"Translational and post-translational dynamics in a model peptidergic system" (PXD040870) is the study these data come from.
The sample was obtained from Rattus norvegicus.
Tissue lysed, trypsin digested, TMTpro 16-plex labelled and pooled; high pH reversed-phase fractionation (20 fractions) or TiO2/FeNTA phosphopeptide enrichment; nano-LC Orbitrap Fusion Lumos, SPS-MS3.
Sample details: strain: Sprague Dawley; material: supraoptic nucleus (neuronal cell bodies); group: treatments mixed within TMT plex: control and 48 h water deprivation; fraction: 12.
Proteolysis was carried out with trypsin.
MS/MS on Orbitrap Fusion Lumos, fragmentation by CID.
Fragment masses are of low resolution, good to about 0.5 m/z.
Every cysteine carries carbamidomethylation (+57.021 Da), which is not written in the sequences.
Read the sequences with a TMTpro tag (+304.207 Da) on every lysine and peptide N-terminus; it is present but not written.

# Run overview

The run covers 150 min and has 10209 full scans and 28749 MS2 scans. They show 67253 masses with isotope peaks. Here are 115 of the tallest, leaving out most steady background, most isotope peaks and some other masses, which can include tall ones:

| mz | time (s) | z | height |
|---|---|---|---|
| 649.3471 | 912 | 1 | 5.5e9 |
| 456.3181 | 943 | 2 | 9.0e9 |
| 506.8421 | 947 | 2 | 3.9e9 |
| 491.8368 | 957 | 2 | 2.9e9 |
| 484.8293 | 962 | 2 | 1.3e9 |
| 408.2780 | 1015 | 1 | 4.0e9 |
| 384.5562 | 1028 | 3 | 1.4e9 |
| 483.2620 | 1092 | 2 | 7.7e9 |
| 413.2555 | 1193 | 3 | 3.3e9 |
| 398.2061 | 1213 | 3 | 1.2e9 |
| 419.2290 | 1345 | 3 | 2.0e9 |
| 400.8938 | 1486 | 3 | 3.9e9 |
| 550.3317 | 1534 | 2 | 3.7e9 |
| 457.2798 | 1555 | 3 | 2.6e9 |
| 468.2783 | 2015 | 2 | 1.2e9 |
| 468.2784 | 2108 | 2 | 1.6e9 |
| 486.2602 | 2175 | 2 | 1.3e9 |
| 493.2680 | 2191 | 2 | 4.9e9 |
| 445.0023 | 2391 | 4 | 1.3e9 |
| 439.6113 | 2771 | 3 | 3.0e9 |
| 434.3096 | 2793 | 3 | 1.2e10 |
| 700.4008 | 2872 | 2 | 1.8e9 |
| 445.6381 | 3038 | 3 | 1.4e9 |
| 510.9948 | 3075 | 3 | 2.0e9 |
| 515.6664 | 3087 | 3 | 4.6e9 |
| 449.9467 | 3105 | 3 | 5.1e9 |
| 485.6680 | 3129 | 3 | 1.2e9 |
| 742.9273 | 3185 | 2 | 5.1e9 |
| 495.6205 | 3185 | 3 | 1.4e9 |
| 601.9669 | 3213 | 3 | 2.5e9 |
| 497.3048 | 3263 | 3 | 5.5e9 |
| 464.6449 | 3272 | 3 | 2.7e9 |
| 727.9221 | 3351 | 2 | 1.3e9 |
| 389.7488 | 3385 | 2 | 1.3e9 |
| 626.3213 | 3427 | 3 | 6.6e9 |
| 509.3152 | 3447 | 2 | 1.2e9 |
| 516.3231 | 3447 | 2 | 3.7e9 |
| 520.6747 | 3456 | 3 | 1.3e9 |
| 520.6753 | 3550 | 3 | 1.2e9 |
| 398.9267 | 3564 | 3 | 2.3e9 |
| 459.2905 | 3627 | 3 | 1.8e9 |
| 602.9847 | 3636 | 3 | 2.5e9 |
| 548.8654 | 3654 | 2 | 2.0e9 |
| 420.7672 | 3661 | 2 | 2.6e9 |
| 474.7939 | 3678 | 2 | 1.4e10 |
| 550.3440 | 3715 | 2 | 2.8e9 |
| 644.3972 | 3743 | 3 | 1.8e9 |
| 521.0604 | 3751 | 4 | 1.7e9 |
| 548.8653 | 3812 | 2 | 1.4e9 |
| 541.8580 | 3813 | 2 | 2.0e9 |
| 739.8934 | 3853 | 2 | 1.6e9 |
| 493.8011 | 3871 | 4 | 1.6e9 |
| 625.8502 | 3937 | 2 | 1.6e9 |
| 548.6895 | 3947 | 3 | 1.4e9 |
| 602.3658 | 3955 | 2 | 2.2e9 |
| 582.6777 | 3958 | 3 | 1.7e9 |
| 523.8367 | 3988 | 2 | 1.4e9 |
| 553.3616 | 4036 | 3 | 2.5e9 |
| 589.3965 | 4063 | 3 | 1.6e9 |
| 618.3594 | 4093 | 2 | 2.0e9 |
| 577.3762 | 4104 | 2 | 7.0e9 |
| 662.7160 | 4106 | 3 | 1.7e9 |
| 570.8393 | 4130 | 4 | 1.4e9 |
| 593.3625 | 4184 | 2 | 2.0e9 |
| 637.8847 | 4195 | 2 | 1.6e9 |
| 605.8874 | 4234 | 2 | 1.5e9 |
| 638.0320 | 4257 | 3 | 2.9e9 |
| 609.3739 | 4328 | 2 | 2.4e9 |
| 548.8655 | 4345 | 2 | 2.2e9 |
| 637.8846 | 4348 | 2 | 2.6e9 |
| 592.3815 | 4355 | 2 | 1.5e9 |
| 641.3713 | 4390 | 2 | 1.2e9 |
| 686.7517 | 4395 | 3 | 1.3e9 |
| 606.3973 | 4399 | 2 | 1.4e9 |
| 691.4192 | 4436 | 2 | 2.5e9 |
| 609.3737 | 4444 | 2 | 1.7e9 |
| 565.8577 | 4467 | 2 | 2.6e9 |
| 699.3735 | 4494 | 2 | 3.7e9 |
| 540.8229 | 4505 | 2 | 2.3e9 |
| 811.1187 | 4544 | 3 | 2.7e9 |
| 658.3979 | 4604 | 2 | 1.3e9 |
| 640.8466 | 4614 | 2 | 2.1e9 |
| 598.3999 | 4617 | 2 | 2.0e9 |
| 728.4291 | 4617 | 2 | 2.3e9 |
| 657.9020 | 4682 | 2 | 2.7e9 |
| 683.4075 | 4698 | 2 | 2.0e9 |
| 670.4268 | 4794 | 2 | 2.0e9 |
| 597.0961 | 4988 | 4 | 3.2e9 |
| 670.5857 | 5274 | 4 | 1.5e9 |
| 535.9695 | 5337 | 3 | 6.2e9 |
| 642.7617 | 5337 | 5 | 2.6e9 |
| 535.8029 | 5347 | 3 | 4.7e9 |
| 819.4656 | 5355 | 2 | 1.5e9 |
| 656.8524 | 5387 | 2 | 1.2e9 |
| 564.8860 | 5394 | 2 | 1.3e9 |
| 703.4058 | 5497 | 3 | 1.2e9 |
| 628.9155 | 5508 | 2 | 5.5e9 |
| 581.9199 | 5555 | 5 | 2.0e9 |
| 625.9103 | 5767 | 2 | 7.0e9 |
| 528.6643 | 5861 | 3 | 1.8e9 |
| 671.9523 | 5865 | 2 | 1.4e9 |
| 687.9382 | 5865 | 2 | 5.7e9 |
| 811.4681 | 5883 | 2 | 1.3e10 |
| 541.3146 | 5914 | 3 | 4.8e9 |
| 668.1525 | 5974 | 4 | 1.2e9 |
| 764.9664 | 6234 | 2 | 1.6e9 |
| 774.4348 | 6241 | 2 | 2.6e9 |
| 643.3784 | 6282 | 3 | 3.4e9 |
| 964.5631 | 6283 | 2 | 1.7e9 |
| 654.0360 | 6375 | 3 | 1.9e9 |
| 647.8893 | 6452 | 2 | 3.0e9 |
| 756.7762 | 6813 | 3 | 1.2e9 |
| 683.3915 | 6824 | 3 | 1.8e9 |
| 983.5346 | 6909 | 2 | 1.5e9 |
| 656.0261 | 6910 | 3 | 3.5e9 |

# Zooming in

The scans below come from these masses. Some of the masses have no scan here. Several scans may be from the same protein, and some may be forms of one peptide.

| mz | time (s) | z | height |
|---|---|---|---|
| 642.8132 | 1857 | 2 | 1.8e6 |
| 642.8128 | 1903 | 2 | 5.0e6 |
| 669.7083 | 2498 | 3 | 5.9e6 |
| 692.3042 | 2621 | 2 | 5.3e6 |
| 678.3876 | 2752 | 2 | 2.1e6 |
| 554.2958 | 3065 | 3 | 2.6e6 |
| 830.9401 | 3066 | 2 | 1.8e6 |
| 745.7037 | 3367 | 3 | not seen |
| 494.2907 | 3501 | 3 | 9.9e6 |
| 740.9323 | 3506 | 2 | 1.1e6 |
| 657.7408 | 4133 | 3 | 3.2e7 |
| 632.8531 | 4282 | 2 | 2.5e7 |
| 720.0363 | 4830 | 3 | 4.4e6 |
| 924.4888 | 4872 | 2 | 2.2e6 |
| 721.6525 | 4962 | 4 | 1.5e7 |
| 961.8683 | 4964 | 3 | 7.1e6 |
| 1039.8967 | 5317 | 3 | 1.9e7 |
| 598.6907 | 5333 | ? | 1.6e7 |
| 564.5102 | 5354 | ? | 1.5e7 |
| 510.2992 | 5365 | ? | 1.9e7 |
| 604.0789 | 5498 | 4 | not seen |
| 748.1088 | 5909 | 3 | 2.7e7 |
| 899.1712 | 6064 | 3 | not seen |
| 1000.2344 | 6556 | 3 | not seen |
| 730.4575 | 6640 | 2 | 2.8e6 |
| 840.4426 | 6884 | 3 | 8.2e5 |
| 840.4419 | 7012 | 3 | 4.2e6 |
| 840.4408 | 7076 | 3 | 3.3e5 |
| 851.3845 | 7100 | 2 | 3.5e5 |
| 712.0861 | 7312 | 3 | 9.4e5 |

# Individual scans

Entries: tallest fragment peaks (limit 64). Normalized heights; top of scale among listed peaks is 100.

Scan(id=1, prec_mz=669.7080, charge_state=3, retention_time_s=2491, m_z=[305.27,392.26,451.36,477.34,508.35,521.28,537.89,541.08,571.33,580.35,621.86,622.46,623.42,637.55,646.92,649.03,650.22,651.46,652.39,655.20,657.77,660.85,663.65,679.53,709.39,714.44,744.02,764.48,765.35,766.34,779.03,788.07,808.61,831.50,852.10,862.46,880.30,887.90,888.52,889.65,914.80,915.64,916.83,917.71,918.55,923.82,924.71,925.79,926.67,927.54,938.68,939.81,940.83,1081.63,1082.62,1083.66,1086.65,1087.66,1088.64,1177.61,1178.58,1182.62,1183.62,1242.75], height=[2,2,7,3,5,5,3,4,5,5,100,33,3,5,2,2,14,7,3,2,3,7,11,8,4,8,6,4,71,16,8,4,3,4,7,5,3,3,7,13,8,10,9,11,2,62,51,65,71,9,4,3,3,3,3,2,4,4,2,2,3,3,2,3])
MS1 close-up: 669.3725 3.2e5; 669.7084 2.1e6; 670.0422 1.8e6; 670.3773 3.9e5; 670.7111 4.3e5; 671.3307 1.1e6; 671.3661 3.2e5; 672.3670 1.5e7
Putative IDs:
* SEEN(+0.98)TKEEK (very strong, 99%)
Annotated peaks:
y1+	451.36
y2+	580.35
y3+	709.39
y4++	571.33
y5+	1242.75
y5++	621.86
y6++	679.53
y7++	744.02
y8++	808.61
b1+	392.26
b2+	521.28
b4+	765.35
b7++	714.44
b8++	779.03
b3+ or b6++	650.22
prec-H2O+++	663.65
b4+ M+1	766.34

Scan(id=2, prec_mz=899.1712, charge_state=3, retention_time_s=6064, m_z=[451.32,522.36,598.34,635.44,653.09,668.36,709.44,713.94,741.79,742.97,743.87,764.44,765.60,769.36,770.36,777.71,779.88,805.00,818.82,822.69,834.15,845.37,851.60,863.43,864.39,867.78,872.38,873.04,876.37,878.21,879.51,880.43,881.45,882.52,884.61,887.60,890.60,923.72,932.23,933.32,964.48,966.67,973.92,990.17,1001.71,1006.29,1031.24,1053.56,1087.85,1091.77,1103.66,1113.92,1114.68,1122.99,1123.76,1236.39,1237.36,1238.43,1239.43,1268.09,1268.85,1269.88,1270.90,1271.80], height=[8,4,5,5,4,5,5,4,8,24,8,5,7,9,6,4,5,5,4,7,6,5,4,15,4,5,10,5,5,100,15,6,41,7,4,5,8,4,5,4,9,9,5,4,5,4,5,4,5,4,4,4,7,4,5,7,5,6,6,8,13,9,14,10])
Putative IDs:
* WYDLM(+15.99)IQNKDELAK (very strong, 99%)
Annotated peaks:
y1+	451.32
y2+	522.36
y3+	635.44
y4+	764.44
y5+	879.51
y9++	834.15
y11++	964.48
b3+	769.36
b10++	966.67
b3+ M+1	770.36
y5+ M+1	880.43

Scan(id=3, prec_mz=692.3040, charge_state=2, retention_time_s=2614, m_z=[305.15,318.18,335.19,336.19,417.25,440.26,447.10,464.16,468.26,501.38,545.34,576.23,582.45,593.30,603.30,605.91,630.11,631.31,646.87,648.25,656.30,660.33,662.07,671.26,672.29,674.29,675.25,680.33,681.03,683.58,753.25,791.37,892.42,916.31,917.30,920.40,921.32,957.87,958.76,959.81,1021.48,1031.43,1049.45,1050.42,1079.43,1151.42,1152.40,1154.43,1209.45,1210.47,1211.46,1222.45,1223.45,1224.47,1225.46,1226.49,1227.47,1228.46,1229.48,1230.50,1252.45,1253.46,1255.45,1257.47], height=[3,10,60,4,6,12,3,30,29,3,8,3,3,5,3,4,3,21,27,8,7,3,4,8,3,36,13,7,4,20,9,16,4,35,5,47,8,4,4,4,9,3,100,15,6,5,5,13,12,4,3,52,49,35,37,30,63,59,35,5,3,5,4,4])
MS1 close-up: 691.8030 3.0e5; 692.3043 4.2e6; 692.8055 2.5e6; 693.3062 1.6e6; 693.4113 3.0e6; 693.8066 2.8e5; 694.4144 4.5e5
Putative IDs:
* YYCEECR (very strong, 99%)
Annotated peaks:
y2+	335.19
y3+	464.16
y4+	593.30
y5+	753.25
y6+	916.31
b1+	468.26
b2+	631.31
b3+	791.37
b4+	920.40
b5+	1049.45
b6+	1209.45
y2-NH3+	318.18
y3-NH3+	447.10
y4-NH3+	576.23
b5-H2O+	1031.43
a1+	440.26
a2+	603.30
a4+	892.42
a5+	1021.48
prec-H2O++	683.58
y6+ M+1	917.30
b4+ M+1	921.32
b5+ M+1	1050.42
b6+ M+1	1210.47

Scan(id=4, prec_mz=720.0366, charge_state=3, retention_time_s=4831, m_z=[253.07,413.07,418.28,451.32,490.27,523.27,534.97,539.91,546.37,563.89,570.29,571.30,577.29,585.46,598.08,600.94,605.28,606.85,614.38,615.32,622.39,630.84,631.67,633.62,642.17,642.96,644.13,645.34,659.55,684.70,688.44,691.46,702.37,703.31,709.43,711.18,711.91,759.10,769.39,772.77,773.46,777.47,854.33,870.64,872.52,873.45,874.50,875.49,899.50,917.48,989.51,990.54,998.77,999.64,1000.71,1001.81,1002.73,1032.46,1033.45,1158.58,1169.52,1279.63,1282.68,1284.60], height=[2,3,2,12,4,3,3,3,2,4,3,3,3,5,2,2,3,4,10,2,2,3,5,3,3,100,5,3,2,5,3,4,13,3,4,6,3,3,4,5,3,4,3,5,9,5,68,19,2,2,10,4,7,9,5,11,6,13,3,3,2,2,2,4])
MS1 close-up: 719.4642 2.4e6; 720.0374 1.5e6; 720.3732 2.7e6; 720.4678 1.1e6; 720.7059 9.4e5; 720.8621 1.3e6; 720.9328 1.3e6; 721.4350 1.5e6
Putative IDs:
* IQYYCHDPYYK (very strong, 99%)
Annotated peaks:
y1+	451.32
y2+	614.38
y3+	777.47
y4+	874.50
y5+	989.51
y6++	563.89
b1+	418.28
b2+	546.37
b3+	709.43
b4+	872.52
b5+	1032.46
b6+	1169.52
b6++	585.46
b7+	1284.60
b7++	642.96
y2+ M+1	615.32
b4+ M+1	873.45
y4+ M+1	875.49
y5+ M+1	990.54
b5+ M+1	1033.45

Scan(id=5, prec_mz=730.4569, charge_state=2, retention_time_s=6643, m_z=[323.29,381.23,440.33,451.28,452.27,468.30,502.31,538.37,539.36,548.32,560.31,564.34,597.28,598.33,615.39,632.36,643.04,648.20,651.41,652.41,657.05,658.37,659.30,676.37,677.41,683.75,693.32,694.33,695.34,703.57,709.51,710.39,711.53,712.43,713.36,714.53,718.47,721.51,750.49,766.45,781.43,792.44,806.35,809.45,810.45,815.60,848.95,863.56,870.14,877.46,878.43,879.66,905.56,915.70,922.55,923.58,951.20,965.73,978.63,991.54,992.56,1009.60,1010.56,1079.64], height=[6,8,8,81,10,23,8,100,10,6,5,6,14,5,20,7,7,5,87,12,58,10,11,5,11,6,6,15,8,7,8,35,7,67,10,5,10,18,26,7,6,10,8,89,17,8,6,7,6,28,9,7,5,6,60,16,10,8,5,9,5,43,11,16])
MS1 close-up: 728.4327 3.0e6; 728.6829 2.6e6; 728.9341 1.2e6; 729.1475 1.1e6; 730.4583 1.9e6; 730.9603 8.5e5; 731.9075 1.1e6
Putative IDs:
* YELVLSK (very strong, 99%)
Annotated peaks:
y1+	451.28
y2+	538.37
y3+	651.41
y4+	750.49
y5+	863.56
b1+	468.30
b2+	597.28
b3+	710.39
b4+	809.45
b5+	922.55
b6+	1009.60
b3-NH3+	693.32
b5-NH3+	905.56
b6-H2O+	991.54
a1+	440.33
a4+	781.43
prec-H2O++	721.51
y1+ M+1	452.27
y2+ M+1	539.36
b2+ M+1	598.33
y3+ M+1	652.41
b3+ M+1	711.53
b4+ M+1	810.45
b5+ M+1	923.58
b6+ M+1	1010.56

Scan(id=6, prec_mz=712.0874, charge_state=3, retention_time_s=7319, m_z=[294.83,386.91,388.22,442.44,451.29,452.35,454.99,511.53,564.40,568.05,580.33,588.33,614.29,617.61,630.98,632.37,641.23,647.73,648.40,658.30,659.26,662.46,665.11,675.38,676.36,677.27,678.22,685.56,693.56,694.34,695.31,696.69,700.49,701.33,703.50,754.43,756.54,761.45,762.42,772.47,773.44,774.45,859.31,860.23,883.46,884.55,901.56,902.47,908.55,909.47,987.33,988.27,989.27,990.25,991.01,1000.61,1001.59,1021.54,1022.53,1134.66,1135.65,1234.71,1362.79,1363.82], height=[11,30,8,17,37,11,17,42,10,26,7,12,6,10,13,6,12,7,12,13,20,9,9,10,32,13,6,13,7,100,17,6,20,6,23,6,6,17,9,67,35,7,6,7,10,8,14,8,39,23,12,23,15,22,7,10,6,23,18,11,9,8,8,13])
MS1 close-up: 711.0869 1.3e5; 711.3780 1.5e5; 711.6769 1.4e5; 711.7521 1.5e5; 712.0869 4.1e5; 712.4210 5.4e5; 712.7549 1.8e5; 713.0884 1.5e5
Putative IDs:
* LDDLFILVEPSHK (very strong, 99%)
Annotated peaks:
y1+	451.29
y2+	588.33
y2++	294.83
y3+	675.38
y4+	772.47
y4++	386.91
y5+	901.56
y6+	1000.61
y8++	614.29
y12++	859.31
b3+	648.40
b4+	761.45
b5+	908.55
b6+	1021.54
b6++	511.53
b7+	1134.66
b7++	568.05
b8++	617.61
b9+	1362.79
y4-H2O+	754.43
y5-H2O+	883.46
y1+ M+1	452.35
b4+ M+1	762.42
y4+ M+1	773.44
y5+ M+1	902.47
b5+ M+1	909.47
y6+ M+1	1001.59
b6+ M+1	1022.53
b7+ M+1	1135.65

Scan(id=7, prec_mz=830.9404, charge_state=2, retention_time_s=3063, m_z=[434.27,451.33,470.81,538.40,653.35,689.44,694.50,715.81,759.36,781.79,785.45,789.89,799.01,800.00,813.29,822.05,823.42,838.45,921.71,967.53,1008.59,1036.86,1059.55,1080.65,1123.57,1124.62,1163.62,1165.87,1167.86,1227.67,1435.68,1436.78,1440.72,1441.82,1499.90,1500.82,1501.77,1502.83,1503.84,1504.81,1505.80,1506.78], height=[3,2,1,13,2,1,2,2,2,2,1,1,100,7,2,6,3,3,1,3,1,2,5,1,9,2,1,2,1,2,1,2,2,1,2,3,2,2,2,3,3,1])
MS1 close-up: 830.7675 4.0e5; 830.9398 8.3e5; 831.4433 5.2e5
Putative IDs:
* EM(+15.99)LEGQDSK (very strong, 99%)
Annotated peaks:
y1+	451.33
y2+	538.40
y5+	838.45
y6+	967.53
y8+	1227.67
b3+	694.50
b4+	823.42
b7+	1123.57
prec-H2O++	822.05
b7+ M+1	1124.62

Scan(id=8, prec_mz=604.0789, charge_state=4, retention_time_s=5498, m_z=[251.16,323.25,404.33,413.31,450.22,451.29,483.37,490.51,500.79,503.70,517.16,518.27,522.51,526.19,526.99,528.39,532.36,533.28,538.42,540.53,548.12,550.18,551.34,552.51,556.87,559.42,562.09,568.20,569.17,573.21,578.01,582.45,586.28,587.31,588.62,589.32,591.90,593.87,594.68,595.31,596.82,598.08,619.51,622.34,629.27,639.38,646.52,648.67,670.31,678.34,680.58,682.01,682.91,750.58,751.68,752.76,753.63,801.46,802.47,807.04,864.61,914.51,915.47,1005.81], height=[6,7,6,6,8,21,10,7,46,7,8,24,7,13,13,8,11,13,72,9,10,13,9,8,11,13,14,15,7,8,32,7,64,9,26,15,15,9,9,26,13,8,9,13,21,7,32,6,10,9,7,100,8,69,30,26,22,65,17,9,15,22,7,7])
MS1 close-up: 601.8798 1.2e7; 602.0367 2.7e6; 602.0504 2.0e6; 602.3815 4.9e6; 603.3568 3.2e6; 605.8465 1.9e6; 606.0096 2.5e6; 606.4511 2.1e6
Putative IDs:
* VGGPADLHADLLRGDSFVGGR (very strong, 99%)
Annotated peaks:
y6+	622.34
y10++	532.36
y11++	589.32
y12++	646.52
y13++	682.01
y14++	750.58
y14+++	500.79
y15++	807.04
y15+++	538.42
y16++	864.61
y20++	1005.81
b1+	404.33
b3+	518.27
b6+	801.46
b7+	914.51
b8++	526.19
b9++	562.09
b10++	619.51
b6+ M+1	802.47
b7+ M+1	915.47

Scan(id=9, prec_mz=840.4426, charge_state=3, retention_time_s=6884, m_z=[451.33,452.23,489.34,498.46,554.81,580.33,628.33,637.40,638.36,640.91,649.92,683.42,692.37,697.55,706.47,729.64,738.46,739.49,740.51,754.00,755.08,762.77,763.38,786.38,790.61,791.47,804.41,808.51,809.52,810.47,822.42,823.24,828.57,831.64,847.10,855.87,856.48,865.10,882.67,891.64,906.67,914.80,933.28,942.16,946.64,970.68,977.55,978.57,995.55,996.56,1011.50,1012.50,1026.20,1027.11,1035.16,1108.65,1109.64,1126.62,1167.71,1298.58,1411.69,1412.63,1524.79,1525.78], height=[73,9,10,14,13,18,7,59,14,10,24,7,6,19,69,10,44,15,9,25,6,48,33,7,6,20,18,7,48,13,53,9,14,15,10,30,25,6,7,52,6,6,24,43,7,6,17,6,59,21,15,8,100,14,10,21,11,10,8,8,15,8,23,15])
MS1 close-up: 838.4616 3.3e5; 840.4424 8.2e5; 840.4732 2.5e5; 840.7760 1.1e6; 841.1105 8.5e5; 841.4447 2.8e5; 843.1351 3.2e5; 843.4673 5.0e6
Putative IDs:
* SSTPNGYDN(+0.98)GIIWATWK (strong, 95%)
Annotated peaks:
y1+	451.33
y2+	637.40
y3+	738.46
y4+	809.52
y5+	995.55
y5++	498.46
y6+	1108.65
y12++	865.10
y14++	970.68
b3+	580.33
b5+	791.47
b7+	1011.50
b8+	1126.62
b10+	1298.58
b10++	649.92
b11+	1411.69
b11++	706.47
b12+	1524.79
b12++	762.77
b14++	891.64
b15++	942.16
b16++	1035.16
y5-H2O+	977.55
b10-H2O++	640.91
b12-H2O++	754.00
b13-H2O++	847.10
b14-H2O++	882.67
b16-H2O++	1026.20
y6++ or b8-H2O++	554.81
y9++ or b11-H2O++	697.55
b13++ or y12-H2O++	855.87
y1+ M+1	452.23
y2+ M+1	638.36
y3+ M+1	739.49
y4+ M+1	810.47
y5+ M+1	996.56
b7+ M+1	1012.50
y6+ M+1	1109.64
b11+ M+1	1412.63
b12+ M+1	1525.78

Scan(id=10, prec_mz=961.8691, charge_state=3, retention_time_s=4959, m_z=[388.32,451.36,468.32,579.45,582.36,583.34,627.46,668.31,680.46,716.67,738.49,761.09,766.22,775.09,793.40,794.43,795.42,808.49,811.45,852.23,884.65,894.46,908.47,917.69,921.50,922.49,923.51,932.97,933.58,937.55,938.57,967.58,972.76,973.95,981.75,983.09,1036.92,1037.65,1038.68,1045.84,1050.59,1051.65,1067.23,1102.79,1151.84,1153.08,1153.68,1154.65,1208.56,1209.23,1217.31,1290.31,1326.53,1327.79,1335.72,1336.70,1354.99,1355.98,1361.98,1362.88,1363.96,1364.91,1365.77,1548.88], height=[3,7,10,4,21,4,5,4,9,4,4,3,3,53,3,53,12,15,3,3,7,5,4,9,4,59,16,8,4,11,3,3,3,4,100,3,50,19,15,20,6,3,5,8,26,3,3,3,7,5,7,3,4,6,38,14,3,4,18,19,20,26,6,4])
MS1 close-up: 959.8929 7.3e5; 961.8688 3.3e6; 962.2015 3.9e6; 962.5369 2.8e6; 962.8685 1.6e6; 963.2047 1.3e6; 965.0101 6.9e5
Putative IDs:
* YNPDQPPKPGMIEGATQK (very strong, 99%)
Annotated peaks:
y1+	451.36
y2+	579.45
y3+	680.46
y5+	808.49
y6+	937.55
y7+	1050.59
y10+	1335.72
y10++	668.31
y11++	884.65
y13++	981.75
y14++	1045.84
y16++	1151.84
b1+	468.32
b2+	582.36
b4+	794.43
b5+	922.49
b8+	1548.88
b8++	775.09
b10++	852.23
b11++	917.69
b14++	1067.23
b15++	1102.79
b17++	1217.31
b11-H2O++	908.47
a5+	894.46
b2+ M+1	583.34
b4+ M+1	795.42
b5+ M+1	923.51
y6+ M+1	938.57
y7+ M+1	1051.65
y10+ M+1	1336.70

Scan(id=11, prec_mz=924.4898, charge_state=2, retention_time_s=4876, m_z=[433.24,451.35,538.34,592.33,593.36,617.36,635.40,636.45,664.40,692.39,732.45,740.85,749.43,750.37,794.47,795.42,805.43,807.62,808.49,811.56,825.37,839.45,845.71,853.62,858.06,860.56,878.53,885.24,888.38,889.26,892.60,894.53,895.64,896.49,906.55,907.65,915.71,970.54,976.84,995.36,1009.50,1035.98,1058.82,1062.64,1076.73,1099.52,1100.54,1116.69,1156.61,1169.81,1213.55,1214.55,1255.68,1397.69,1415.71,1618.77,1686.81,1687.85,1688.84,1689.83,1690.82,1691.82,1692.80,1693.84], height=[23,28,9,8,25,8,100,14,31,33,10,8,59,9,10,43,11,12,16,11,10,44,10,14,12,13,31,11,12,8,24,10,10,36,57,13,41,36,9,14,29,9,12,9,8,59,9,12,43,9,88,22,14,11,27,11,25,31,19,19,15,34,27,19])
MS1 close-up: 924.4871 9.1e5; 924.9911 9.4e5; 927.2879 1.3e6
Putative IDs:
* QCVFMENPSK (very strong, 99%)
Annotated peaks:
y1+	451.35
y2+	538.34
y3+	635.40
y4+	749.43
y5+	878.53
y6+	1009.50
y7+	1156.61
y8+	1255.68
y9+	1415.71
b1+	433.24
b2+	593.36
b3+	692.39
b4+	839.45
b5+	970.54
b6+	1099.52
b7+	1213.55
b9+	1397.69
y3-H2O+	617.36
y4-NH3+	732.45
a3+	664.40
prec-H2O++	915.71
y3+ M+1	636.45
y4+ M+1	750.37
b6+ M+1	1100.54
b7+ M+1	1214.55

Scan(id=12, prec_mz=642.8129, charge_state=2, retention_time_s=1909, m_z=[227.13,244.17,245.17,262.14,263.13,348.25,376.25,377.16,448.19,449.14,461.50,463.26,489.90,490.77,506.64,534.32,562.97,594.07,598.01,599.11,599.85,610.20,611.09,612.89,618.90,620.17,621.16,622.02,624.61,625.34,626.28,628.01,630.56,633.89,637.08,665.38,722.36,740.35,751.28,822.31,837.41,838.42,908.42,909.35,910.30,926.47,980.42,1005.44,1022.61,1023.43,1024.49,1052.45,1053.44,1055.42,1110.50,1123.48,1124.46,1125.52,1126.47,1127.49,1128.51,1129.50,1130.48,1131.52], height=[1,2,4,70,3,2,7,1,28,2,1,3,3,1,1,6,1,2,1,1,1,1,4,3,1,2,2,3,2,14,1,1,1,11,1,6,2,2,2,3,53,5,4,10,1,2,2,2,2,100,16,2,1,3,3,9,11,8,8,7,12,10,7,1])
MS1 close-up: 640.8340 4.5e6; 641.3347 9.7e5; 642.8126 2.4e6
Putative IDs:
* ASAMGDAN(+0.98)SR (very strong, 99%)
Annotated peaks:
y2+	262.14
y4+	448.19
y6+	620.17
y7+	751.28
y8+	822.31
y9+	909.35
b1+	376.25
b2+	463.26
b3+	534.32
b4+	665.38
b5+	722.36
b6+	837.41
b7+	908.42
b8+	1023.43
b9+	1110.50
y2-NH3+	245.17
prec-H2O++	633.89
y4+ M+1	449.14
b6+ M+1	838.42
y9+ M+1	910.30
b8+ M+1	1024.49

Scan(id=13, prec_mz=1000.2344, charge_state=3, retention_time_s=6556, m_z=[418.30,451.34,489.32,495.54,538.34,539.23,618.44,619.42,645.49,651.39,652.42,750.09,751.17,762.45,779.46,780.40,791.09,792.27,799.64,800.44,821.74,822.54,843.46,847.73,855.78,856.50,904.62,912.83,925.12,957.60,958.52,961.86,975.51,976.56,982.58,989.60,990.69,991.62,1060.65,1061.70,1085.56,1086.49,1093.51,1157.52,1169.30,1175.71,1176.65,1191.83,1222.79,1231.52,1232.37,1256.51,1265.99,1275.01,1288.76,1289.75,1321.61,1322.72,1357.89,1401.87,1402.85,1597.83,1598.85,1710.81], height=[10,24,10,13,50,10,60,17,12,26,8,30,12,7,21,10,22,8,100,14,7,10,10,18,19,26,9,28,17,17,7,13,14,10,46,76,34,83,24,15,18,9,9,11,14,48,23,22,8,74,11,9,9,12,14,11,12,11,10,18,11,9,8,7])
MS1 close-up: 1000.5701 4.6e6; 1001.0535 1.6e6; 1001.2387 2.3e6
Putative IDs:
* LAEPQNQGNNQVLLDAPIQLSK (very strong, 99%)
Annotated peaks:
y1+	451.34
y2+	538.34
y3+	651.39
y4+	779.46
y6+	989.60
y6++	495.54
y7+	1060.65
y8+	1175.71
y9+	1288.76
y10+	1401.87
b1+	418.30
b2+	489.32
b3+	618.44
b5+	843.46
b7+	1085.56
b9+	1256.51
b11++	750.09
b12+	1597.83
b12++	799.64
b13+	1710.81
b14++	912.83
b20++	1231.52
b21++	1275.01
y4-NH3+	762.45
b6+ or y15++	957.60
y2+ M+1	539.23
b3+ M+1	619.42
y3+ M+1	652.42
y4+ M+1	780.40
y6+ M+1	990.69
y7+ M+1	1061.70
b7+ M+1	1086.49
y8+ M+1	1176.65
y9+ M+1	1289.75
y10+ M+1	1402.85
b12+ M+1	1598.85

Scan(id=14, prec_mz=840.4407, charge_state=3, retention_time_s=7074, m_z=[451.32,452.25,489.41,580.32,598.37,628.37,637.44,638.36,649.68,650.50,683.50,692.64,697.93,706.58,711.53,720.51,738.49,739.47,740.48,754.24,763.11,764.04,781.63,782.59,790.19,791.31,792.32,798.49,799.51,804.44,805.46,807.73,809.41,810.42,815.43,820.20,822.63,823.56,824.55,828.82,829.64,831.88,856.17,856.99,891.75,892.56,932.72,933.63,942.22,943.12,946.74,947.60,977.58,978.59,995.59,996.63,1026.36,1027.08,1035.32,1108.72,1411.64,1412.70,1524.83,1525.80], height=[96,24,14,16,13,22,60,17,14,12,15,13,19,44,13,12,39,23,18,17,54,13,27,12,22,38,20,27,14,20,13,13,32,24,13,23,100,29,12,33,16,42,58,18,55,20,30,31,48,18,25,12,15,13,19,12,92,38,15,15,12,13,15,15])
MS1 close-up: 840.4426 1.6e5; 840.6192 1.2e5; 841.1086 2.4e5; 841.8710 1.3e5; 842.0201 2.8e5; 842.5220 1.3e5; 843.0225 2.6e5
Same precursor as scan 9, but 3 min later. A modification may sit on another residue here, which would move the fragments between the two sites. The peaks in common include that scan's b15++, b16++, y1+, y2+, y3+, y4+, y5+ and y6+.
Putative IDs:
* SSTPN(+0.98)GYDNGIIWATWK (weak, 60%)
* SSTPNGYDN(+0.98)GIIWATWK (very weak, 35%)
Annotated peaks under the best match:
y1+	451.32
y2+	637.44
y3+	738.49
y4+	809.41
y5+	995.59
y6+	1108.72
b3+	580.32
b10++	649.68
b11+	1411.64
b11++	706.58
b12+	1524.83
b12++	763.11
b13++	856.17
b14++	891.75
b15++	942.22
b16++	1035.32
y3-H2O+	720.51
y5-H2O+	977.58
b16-H2O++	1026.36
y1+ M+1	452.25
y2+ M+1	638.36
y3+ M+1	739.47
y5+ M+1	996.63
b11+ M+1	1412.70
b12+ M+1	1525.80

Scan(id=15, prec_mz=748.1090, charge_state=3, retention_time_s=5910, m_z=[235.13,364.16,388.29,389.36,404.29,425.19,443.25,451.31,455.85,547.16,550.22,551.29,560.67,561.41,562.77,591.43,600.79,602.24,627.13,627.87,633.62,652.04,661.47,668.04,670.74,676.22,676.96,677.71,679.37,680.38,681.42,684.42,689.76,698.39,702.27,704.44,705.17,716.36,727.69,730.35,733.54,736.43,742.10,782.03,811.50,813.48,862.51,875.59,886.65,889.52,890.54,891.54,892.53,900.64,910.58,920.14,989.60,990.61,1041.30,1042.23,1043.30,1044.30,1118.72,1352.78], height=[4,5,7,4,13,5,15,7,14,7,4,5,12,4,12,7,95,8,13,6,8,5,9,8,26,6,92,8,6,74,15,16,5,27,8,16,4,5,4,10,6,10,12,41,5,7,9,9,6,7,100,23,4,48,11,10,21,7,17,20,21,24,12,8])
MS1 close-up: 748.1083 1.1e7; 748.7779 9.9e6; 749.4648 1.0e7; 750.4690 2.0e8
Putative IDs:
* VFEPLPHENKPLTL (very strong, 99%)
Annotated peaks:
y4+	443.25
y5+	875.59
y6+	989.60
y7+	1118.72
y9+	1352.78
y9++	676.96
y10++	733.54
y11++	782.03
y13++	920.14
b1+	404.29
b3+	680.38
b5+	890.54
b7++	562.77
b9++	684.42
b10++	900.64
b10+++	600.79
b12+++	670.74
b13+++	704.44
y4-H2O+	425.19
y9-H2O++	668.04
a5+	862.51
prec-H2O+++	742.10
b3+ M+1	681.42
b5+ M+1	891.54
y6+ M+1	990.61

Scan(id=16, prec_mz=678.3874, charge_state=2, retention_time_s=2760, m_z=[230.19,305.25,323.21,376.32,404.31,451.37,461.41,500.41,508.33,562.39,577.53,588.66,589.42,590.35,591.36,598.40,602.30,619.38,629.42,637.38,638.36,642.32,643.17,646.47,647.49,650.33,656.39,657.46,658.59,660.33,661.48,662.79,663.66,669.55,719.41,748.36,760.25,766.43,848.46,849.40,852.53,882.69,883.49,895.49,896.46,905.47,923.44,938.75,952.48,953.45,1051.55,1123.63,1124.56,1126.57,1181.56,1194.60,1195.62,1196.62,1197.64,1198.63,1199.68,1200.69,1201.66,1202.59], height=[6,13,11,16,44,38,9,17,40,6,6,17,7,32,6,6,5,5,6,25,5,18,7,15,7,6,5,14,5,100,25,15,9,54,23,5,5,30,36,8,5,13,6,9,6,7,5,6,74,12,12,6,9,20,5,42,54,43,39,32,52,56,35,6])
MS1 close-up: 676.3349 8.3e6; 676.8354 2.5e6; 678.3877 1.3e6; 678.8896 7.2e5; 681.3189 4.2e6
Putative IDs:
* VGEEEGK (very strong, 99%)
Annotated peaks:
y1+	451.37
y2+	508.33
y3+	637.38
y4+	766.43
y5+	895.49
y6+	952.48
b1+	404.31
b2+	461.41
b3+	590.35
b4+	719.41
b5+	848.46
b6+	905.47
y3-H2O+	619.38
y4-H2O+	748.36
a1+	376.32
a3+	562.39
prec-H2O++	669.55
b3+ M+1	591.36
y3+ M+1	638.36
b5+ M+1	849.40
y5+ M+1	896.46
y6+ M+1	953.45

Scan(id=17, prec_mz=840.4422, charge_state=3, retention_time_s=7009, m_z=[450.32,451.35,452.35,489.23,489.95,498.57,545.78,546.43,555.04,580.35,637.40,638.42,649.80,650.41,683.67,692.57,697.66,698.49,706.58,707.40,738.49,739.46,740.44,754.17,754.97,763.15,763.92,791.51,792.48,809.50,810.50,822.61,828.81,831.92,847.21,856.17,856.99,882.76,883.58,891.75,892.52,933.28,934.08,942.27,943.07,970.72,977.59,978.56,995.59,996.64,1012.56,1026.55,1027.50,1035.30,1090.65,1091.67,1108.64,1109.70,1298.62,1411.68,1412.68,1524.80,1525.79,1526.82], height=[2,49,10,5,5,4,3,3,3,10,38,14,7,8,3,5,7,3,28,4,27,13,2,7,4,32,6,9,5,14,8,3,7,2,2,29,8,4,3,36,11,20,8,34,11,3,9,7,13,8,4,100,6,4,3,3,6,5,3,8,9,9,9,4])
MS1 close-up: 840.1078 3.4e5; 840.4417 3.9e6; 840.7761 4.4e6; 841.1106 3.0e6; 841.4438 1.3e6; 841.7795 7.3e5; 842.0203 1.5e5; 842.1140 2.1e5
Same precursor as scan 9, but 2 min later. A modification may sit on another residue here, which would move the fragments between the two sites. The peaks in common include that scan's b15++, y1+, y2+, y3+, y4+, y5+, y6+ and y14++.
Putative IDs:
* SSTPN(+0.98)GYDNGIIWATWK (moderate, 70%)
* SSTPNGYDN(+0.98)GIIWATWK (very weak, 25%)
Annotated peaks under the best match:
y1+	451.35
y2+	637.40
y3+	738.49
y4+	809.50
y5+	995.59
y6+	1108.64
y14++	970.72
b3+	580.35
b10+	1298.62
b10++	649.80
b11+	1411.68
b11++	706.58
b12+	1524.80
b12++	763.15
b13++	856.17
b14++	891.75
b15++	942.27
y4-H2O+	791.51
y5-H2O+	977.59
y6-H2O+	1090.65
y1+ M+1	452.35
y2+ M+1	638.42
y3+ M+1	739.46
y4+ M+1	810.50
y5+ M+1	996.64
y6+ M+1	1109.70
b11+ M+1	1412.68
b12+ M+1	1525.79

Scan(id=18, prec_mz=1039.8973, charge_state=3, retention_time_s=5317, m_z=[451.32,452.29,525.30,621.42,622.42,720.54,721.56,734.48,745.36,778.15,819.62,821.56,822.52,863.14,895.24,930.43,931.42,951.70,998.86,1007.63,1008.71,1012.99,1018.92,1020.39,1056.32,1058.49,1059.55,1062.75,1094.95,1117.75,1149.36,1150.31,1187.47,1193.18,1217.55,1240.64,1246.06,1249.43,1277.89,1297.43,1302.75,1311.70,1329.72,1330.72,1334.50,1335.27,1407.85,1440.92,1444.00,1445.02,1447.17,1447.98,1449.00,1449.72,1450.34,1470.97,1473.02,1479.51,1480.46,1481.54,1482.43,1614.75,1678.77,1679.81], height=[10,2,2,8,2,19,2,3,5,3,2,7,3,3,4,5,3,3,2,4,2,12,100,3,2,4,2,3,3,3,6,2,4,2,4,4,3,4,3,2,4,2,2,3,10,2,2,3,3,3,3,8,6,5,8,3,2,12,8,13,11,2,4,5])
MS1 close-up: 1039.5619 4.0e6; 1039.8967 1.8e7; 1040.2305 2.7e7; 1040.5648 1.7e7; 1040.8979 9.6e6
Putative IDs:
* GYGYGQGAGTLSM(+15.99)DKGESLGIK (very strong, 99%)
Annotated peaks:
y1+	451.32
y3+	621.42
y4+	734.48
y5+	821.56
y7+	1007.63
y8++	720.54
y9++	778.15
y11++	895.24
y12++	951.70
y20++	1297.43
b2+	525.30
b4+	745.36
b6+	930.43
b8+	1058.49
b11+	1329.72
b14+	1678.77
b20++	1277.89
b21++	1334.50
b11-H2O+	1311.70
y1+ M+1	452.29
y3+ M+1	622.42
y5+ M+1	822.52
b6+ M+1	931.42
y7+ M+1	1008.71
b8+ M+1	1059.55
b14+ M+1	1679.81

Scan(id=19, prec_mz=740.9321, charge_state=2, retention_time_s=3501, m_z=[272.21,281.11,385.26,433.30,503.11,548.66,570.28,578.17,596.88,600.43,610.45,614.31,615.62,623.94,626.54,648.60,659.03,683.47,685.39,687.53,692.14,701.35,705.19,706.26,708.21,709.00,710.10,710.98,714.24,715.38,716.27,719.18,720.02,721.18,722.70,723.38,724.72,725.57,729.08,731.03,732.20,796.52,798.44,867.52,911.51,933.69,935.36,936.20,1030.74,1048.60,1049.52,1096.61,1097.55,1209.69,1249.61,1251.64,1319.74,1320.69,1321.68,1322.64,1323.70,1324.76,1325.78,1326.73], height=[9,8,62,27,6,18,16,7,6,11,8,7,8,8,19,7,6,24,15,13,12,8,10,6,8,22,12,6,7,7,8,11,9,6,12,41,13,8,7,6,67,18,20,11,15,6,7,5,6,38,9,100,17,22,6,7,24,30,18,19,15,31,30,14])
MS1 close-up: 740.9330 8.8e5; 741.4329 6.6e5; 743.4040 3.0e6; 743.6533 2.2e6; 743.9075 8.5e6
Putative IDs:
* QHLLANDIPR (very strong, 99%)
Annotated peaks:
y2+	272.21
y3+	385.26
y5+	614.31
y6+	685.39
y7+	798.44
y8+	911.51
y9+	1048.60
b1+	433.30
b2+	570.28
b3+	683.47
b4+	796.52
b5+	867.52
b7+	1096.61
b8+	1209.69
prec-H2O++	732.20
y9+ M+1	1049.52
b7+ M+1	1097.55

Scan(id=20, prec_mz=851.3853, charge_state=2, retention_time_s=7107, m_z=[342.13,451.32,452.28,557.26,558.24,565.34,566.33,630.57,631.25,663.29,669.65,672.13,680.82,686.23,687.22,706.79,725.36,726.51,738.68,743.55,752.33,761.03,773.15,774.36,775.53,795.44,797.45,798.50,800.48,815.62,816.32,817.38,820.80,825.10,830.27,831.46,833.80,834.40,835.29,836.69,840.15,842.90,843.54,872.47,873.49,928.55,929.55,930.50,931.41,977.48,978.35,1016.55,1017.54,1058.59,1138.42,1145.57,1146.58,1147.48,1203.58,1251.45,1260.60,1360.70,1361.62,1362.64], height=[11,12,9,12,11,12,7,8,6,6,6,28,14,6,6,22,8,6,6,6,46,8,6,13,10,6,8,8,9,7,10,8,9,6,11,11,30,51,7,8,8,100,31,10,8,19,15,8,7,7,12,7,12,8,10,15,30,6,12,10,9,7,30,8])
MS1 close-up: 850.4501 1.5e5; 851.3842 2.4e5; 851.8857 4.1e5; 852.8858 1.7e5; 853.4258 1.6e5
Putative IDs:
* FLCFGSEGGTCY (very strong, 99%)
Annotated peaks:
y2+	342.13
y5+	557.26
y6+	686.23
y7+	773.15
y8+	830.27
y9+	977.48
b1+	452.28
b2+	565.34
b3+	725.36
b4+	872.47
b6+	1016.55
b7+	1145.57
b10+	1360.70

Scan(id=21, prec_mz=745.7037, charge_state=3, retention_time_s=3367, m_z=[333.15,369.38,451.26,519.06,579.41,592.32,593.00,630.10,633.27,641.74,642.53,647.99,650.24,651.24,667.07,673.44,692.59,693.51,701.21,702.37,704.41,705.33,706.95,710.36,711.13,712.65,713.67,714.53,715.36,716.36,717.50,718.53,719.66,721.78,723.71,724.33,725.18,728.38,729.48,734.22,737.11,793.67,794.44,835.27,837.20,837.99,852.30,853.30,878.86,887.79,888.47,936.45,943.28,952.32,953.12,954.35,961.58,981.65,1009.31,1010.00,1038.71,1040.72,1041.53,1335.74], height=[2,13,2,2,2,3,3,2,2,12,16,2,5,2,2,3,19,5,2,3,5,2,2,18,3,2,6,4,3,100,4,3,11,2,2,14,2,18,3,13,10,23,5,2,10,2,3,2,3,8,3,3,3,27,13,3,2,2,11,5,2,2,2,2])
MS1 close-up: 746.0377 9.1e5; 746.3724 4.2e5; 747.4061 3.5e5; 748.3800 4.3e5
Putative IDs:
* KPDSM(+15.99)VTN(+0.98)SSTENEA (strong, 95%)
Annotated peaks:
y6+	650.24
y7+	737.11
y8+	852.30
b1++	369.38
b5++	592.32
b6++	641.74
b7++	692.59
b9++	793.67
b10++	837.20
b12++	952.32
b13++	1009.31
y6+ M+1	651.24

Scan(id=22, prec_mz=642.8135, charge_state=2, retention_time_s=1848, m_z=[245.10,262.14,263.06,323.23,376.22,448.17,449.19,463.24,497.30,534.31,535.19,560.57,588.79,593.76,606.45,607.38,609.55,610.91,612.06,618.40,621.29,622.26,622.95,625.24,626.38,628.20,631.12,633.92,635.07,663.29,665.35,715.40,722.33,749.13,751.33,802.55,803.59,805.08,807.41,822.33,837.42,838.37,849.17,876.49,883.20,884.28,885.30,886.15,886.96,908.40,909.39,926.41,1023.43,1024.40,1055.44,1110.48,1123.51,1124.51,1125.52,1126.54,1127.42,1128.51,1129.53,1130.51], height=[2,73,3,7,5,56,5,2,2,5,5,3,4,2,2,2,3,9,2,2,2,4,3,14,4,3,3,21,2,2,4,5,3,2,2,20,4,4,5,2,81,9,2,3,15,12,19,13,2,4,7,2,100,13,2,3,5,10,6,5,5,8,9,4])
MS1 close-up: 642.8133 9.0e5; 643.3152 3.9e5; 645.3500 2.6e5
Same precursor as scan 12. Shared peaks include that scan's b7+, b8+, b9+, y2+, y4+, y7+, y8+ and y9+.
Putative IDs:
* ASAMGDAN(+0.98)SR (very strong, 99%)
Annotated peaks:
y2+	262.14
y4+	448.17
y7+	751.33
y8+	822.33
y9+	909.39
b1+	376.22
b2+	463.24
b3+	534.31
b4+	665.35
b5+	722.33
b6+	837.42
b7+	908.40
b8+	1023.43
b9+	1110.48
y2-NH3+	245.10
prec-H2O++	633.92
y4+ M+1	449.19
b6+ M+1	838.37
b8+ M+1	1024.40

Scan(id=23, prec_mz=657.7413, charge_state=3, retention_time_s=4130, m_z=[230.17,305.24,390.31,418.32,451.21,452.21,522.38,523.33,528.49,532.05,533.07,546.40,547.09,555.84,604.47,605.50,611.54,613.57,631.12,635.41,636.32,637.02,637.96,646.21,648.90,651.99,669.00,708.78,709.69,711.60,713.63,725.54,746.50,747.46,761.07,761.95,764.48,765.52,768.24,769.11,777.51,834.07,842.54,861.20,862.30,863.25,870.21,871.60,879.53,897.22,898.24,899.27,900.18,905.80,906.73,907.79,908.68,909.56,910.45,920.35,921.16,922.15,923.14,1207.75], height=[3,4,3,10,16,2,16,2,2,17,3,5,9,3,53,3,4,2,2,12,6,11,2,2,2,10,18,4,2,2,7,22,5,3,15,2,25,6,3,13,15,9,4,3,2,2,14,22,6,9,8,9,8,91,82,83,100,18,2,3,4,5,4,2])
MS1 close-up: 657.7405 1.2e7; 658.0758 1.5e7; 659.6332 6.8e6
Compared with scan 2, the neutral mass is about 724.29 Da lighter. The peaks in common include that scan's y1+, y2+, y3+, y4+ and y5+. Moved by the same mass, divided by the ion's charge: that scan's b10++ to 604.47 (b5++ here).
Putative IDs:
* IQNKDELAK (very strong, 99%)
Annotated peaks:
y1+	451.21
y2+	522.38
y3+	635.41
y4+	764.48
y5+	879.53
y7++	713.63
y8++	777.51
b1+	418.32
b2+	546.40
b4++	547.09
b5+	1207.75
b5++	604.47
b6++	669.00
b7++	725.54
b8++	761.07
y4-H2O+	746.50
a1+	390.31
prec-H2O+++	651.99
y1+ M+1	452.21
y2+ M+1	523.33
y3+ M+1	636.32
y4+ M+1	765.52

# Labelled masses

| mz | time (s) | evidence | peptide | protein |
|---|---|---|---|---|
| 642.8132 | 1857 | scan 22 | ASAMGDAN(+0.98)SR | C2cd5 |
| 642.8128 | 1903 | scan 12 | ASAMGDAN(+0.98)SR | C2cd5 |
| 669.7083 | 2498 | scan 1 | SEEN(+0.98)TKEEK | St13 |
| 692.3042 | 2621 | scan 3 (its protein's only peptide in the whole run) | YYCEECR | Usp12 (rests on one peptide) |
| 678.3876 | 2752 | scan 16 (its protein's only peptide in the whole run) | VGEEEGK | R3hcc1 (rests on one peptide) |
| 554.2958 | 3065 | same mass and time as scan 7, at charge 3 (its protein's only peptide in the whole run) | EM(+15.99)LEGQDSK | Wdr37 (rests on one peptide) |
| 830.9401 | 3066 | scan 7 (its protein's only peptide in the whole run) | EM(+15.99)LEGQDSK | Wdr37 (rests on one peptide) |
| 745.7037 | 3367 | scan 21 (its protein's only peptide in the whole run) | KPDSM(+15.99)VTN(+0.98)SSTENEA | Dync1li2 (rests on one peptide) |
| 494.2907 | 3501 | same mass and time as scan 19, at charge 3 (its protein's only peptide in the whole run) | QHLLANDIPR | Rab33b (rests on one peptide) |
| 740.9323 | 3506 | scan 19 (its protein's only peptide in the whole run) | QHLLANDIPR | Rab33b (rests on one peptide) |
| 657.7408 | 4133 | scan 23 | IQNKDELAK | Aldh5a1 |
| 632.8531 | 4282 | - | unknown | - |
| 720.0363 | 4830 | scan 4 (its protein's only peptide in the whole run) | IQYYCHDPYYK | C1r (rests on one peptide) |
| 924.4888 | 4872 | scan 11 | QCVFMENPSK | C2cd5 |
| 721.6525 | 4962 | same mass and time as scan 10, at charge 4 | YNPDQPPKPGMIEGATQK | Fgg |
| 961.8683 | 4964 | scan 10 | YNPDQPPKPGMIEGATQK | Fgg |
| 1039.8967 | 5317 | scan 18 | GYGYGQGAGTLSM(+15.99)DKGESLGIK | Csrp1 |
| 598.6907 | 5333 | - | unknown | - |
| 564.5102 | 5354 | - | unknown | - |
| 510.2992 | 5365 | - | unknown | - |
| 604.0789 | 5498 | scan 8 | VGGPADLHADLLRGDSFVGGR | Aldh5a1 |
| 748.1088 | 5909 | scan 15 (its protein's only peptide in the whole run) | VFEPLPHENKPLTL | Cstb (rests on one peptide) |
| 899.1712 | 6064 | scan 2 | WYDLM(+15.99)IQNKDELAK | Aldh5a1 |
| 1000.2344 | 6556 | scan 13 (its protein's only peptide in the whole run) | LAEPQNQGNNQVLLDAPIQLSK | Abcf3 (rests on one peptide) |
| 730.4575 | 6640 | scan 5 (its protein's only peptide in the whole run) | YELVLSK | Vom2r47 (rests on one peptide) |
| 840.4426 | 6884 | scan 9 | SSTPNGYDN(+0.98)GIIWATWK | Fgg |
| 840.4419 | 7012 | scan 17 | SSTPN(+0.98)GYDNGIIWATWK (site uncertain) | Fgg |
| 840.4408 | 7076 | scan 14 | SSTPN(+0.98)GYDNGIIWATWK (site uncertain) | Fgg |
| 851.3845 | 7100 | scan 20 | FLCFGSEGGTCY | Ro60 |
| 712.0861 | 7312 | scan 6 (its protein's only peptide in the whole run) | LDDLFILVEPSHK | Plxna2 (rests on one peptide) |

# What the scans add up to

- Scans 2, 8 and 23: 3 peptides of Succinate-semialdehyde dehydrogenase, mitochondrial (Aldh5a1, P51650). These scans cover residues 36-56 and 115-128 of its 523 residues.
- Scans 9, 10, 14 and 17: 2 peptides of Fibrinogen gamma chain (Fgg, P02680). These scans cover residues 94-111 and 383-399 of its 445 residues.
- Scans 11, 12 and 22: 2 peptides of C2 calcium-dependent domain containing 5 (C2cd5, A0ABK0LND7). These scans cover residues 964-973 and 1059-1068 of its 1111 residues.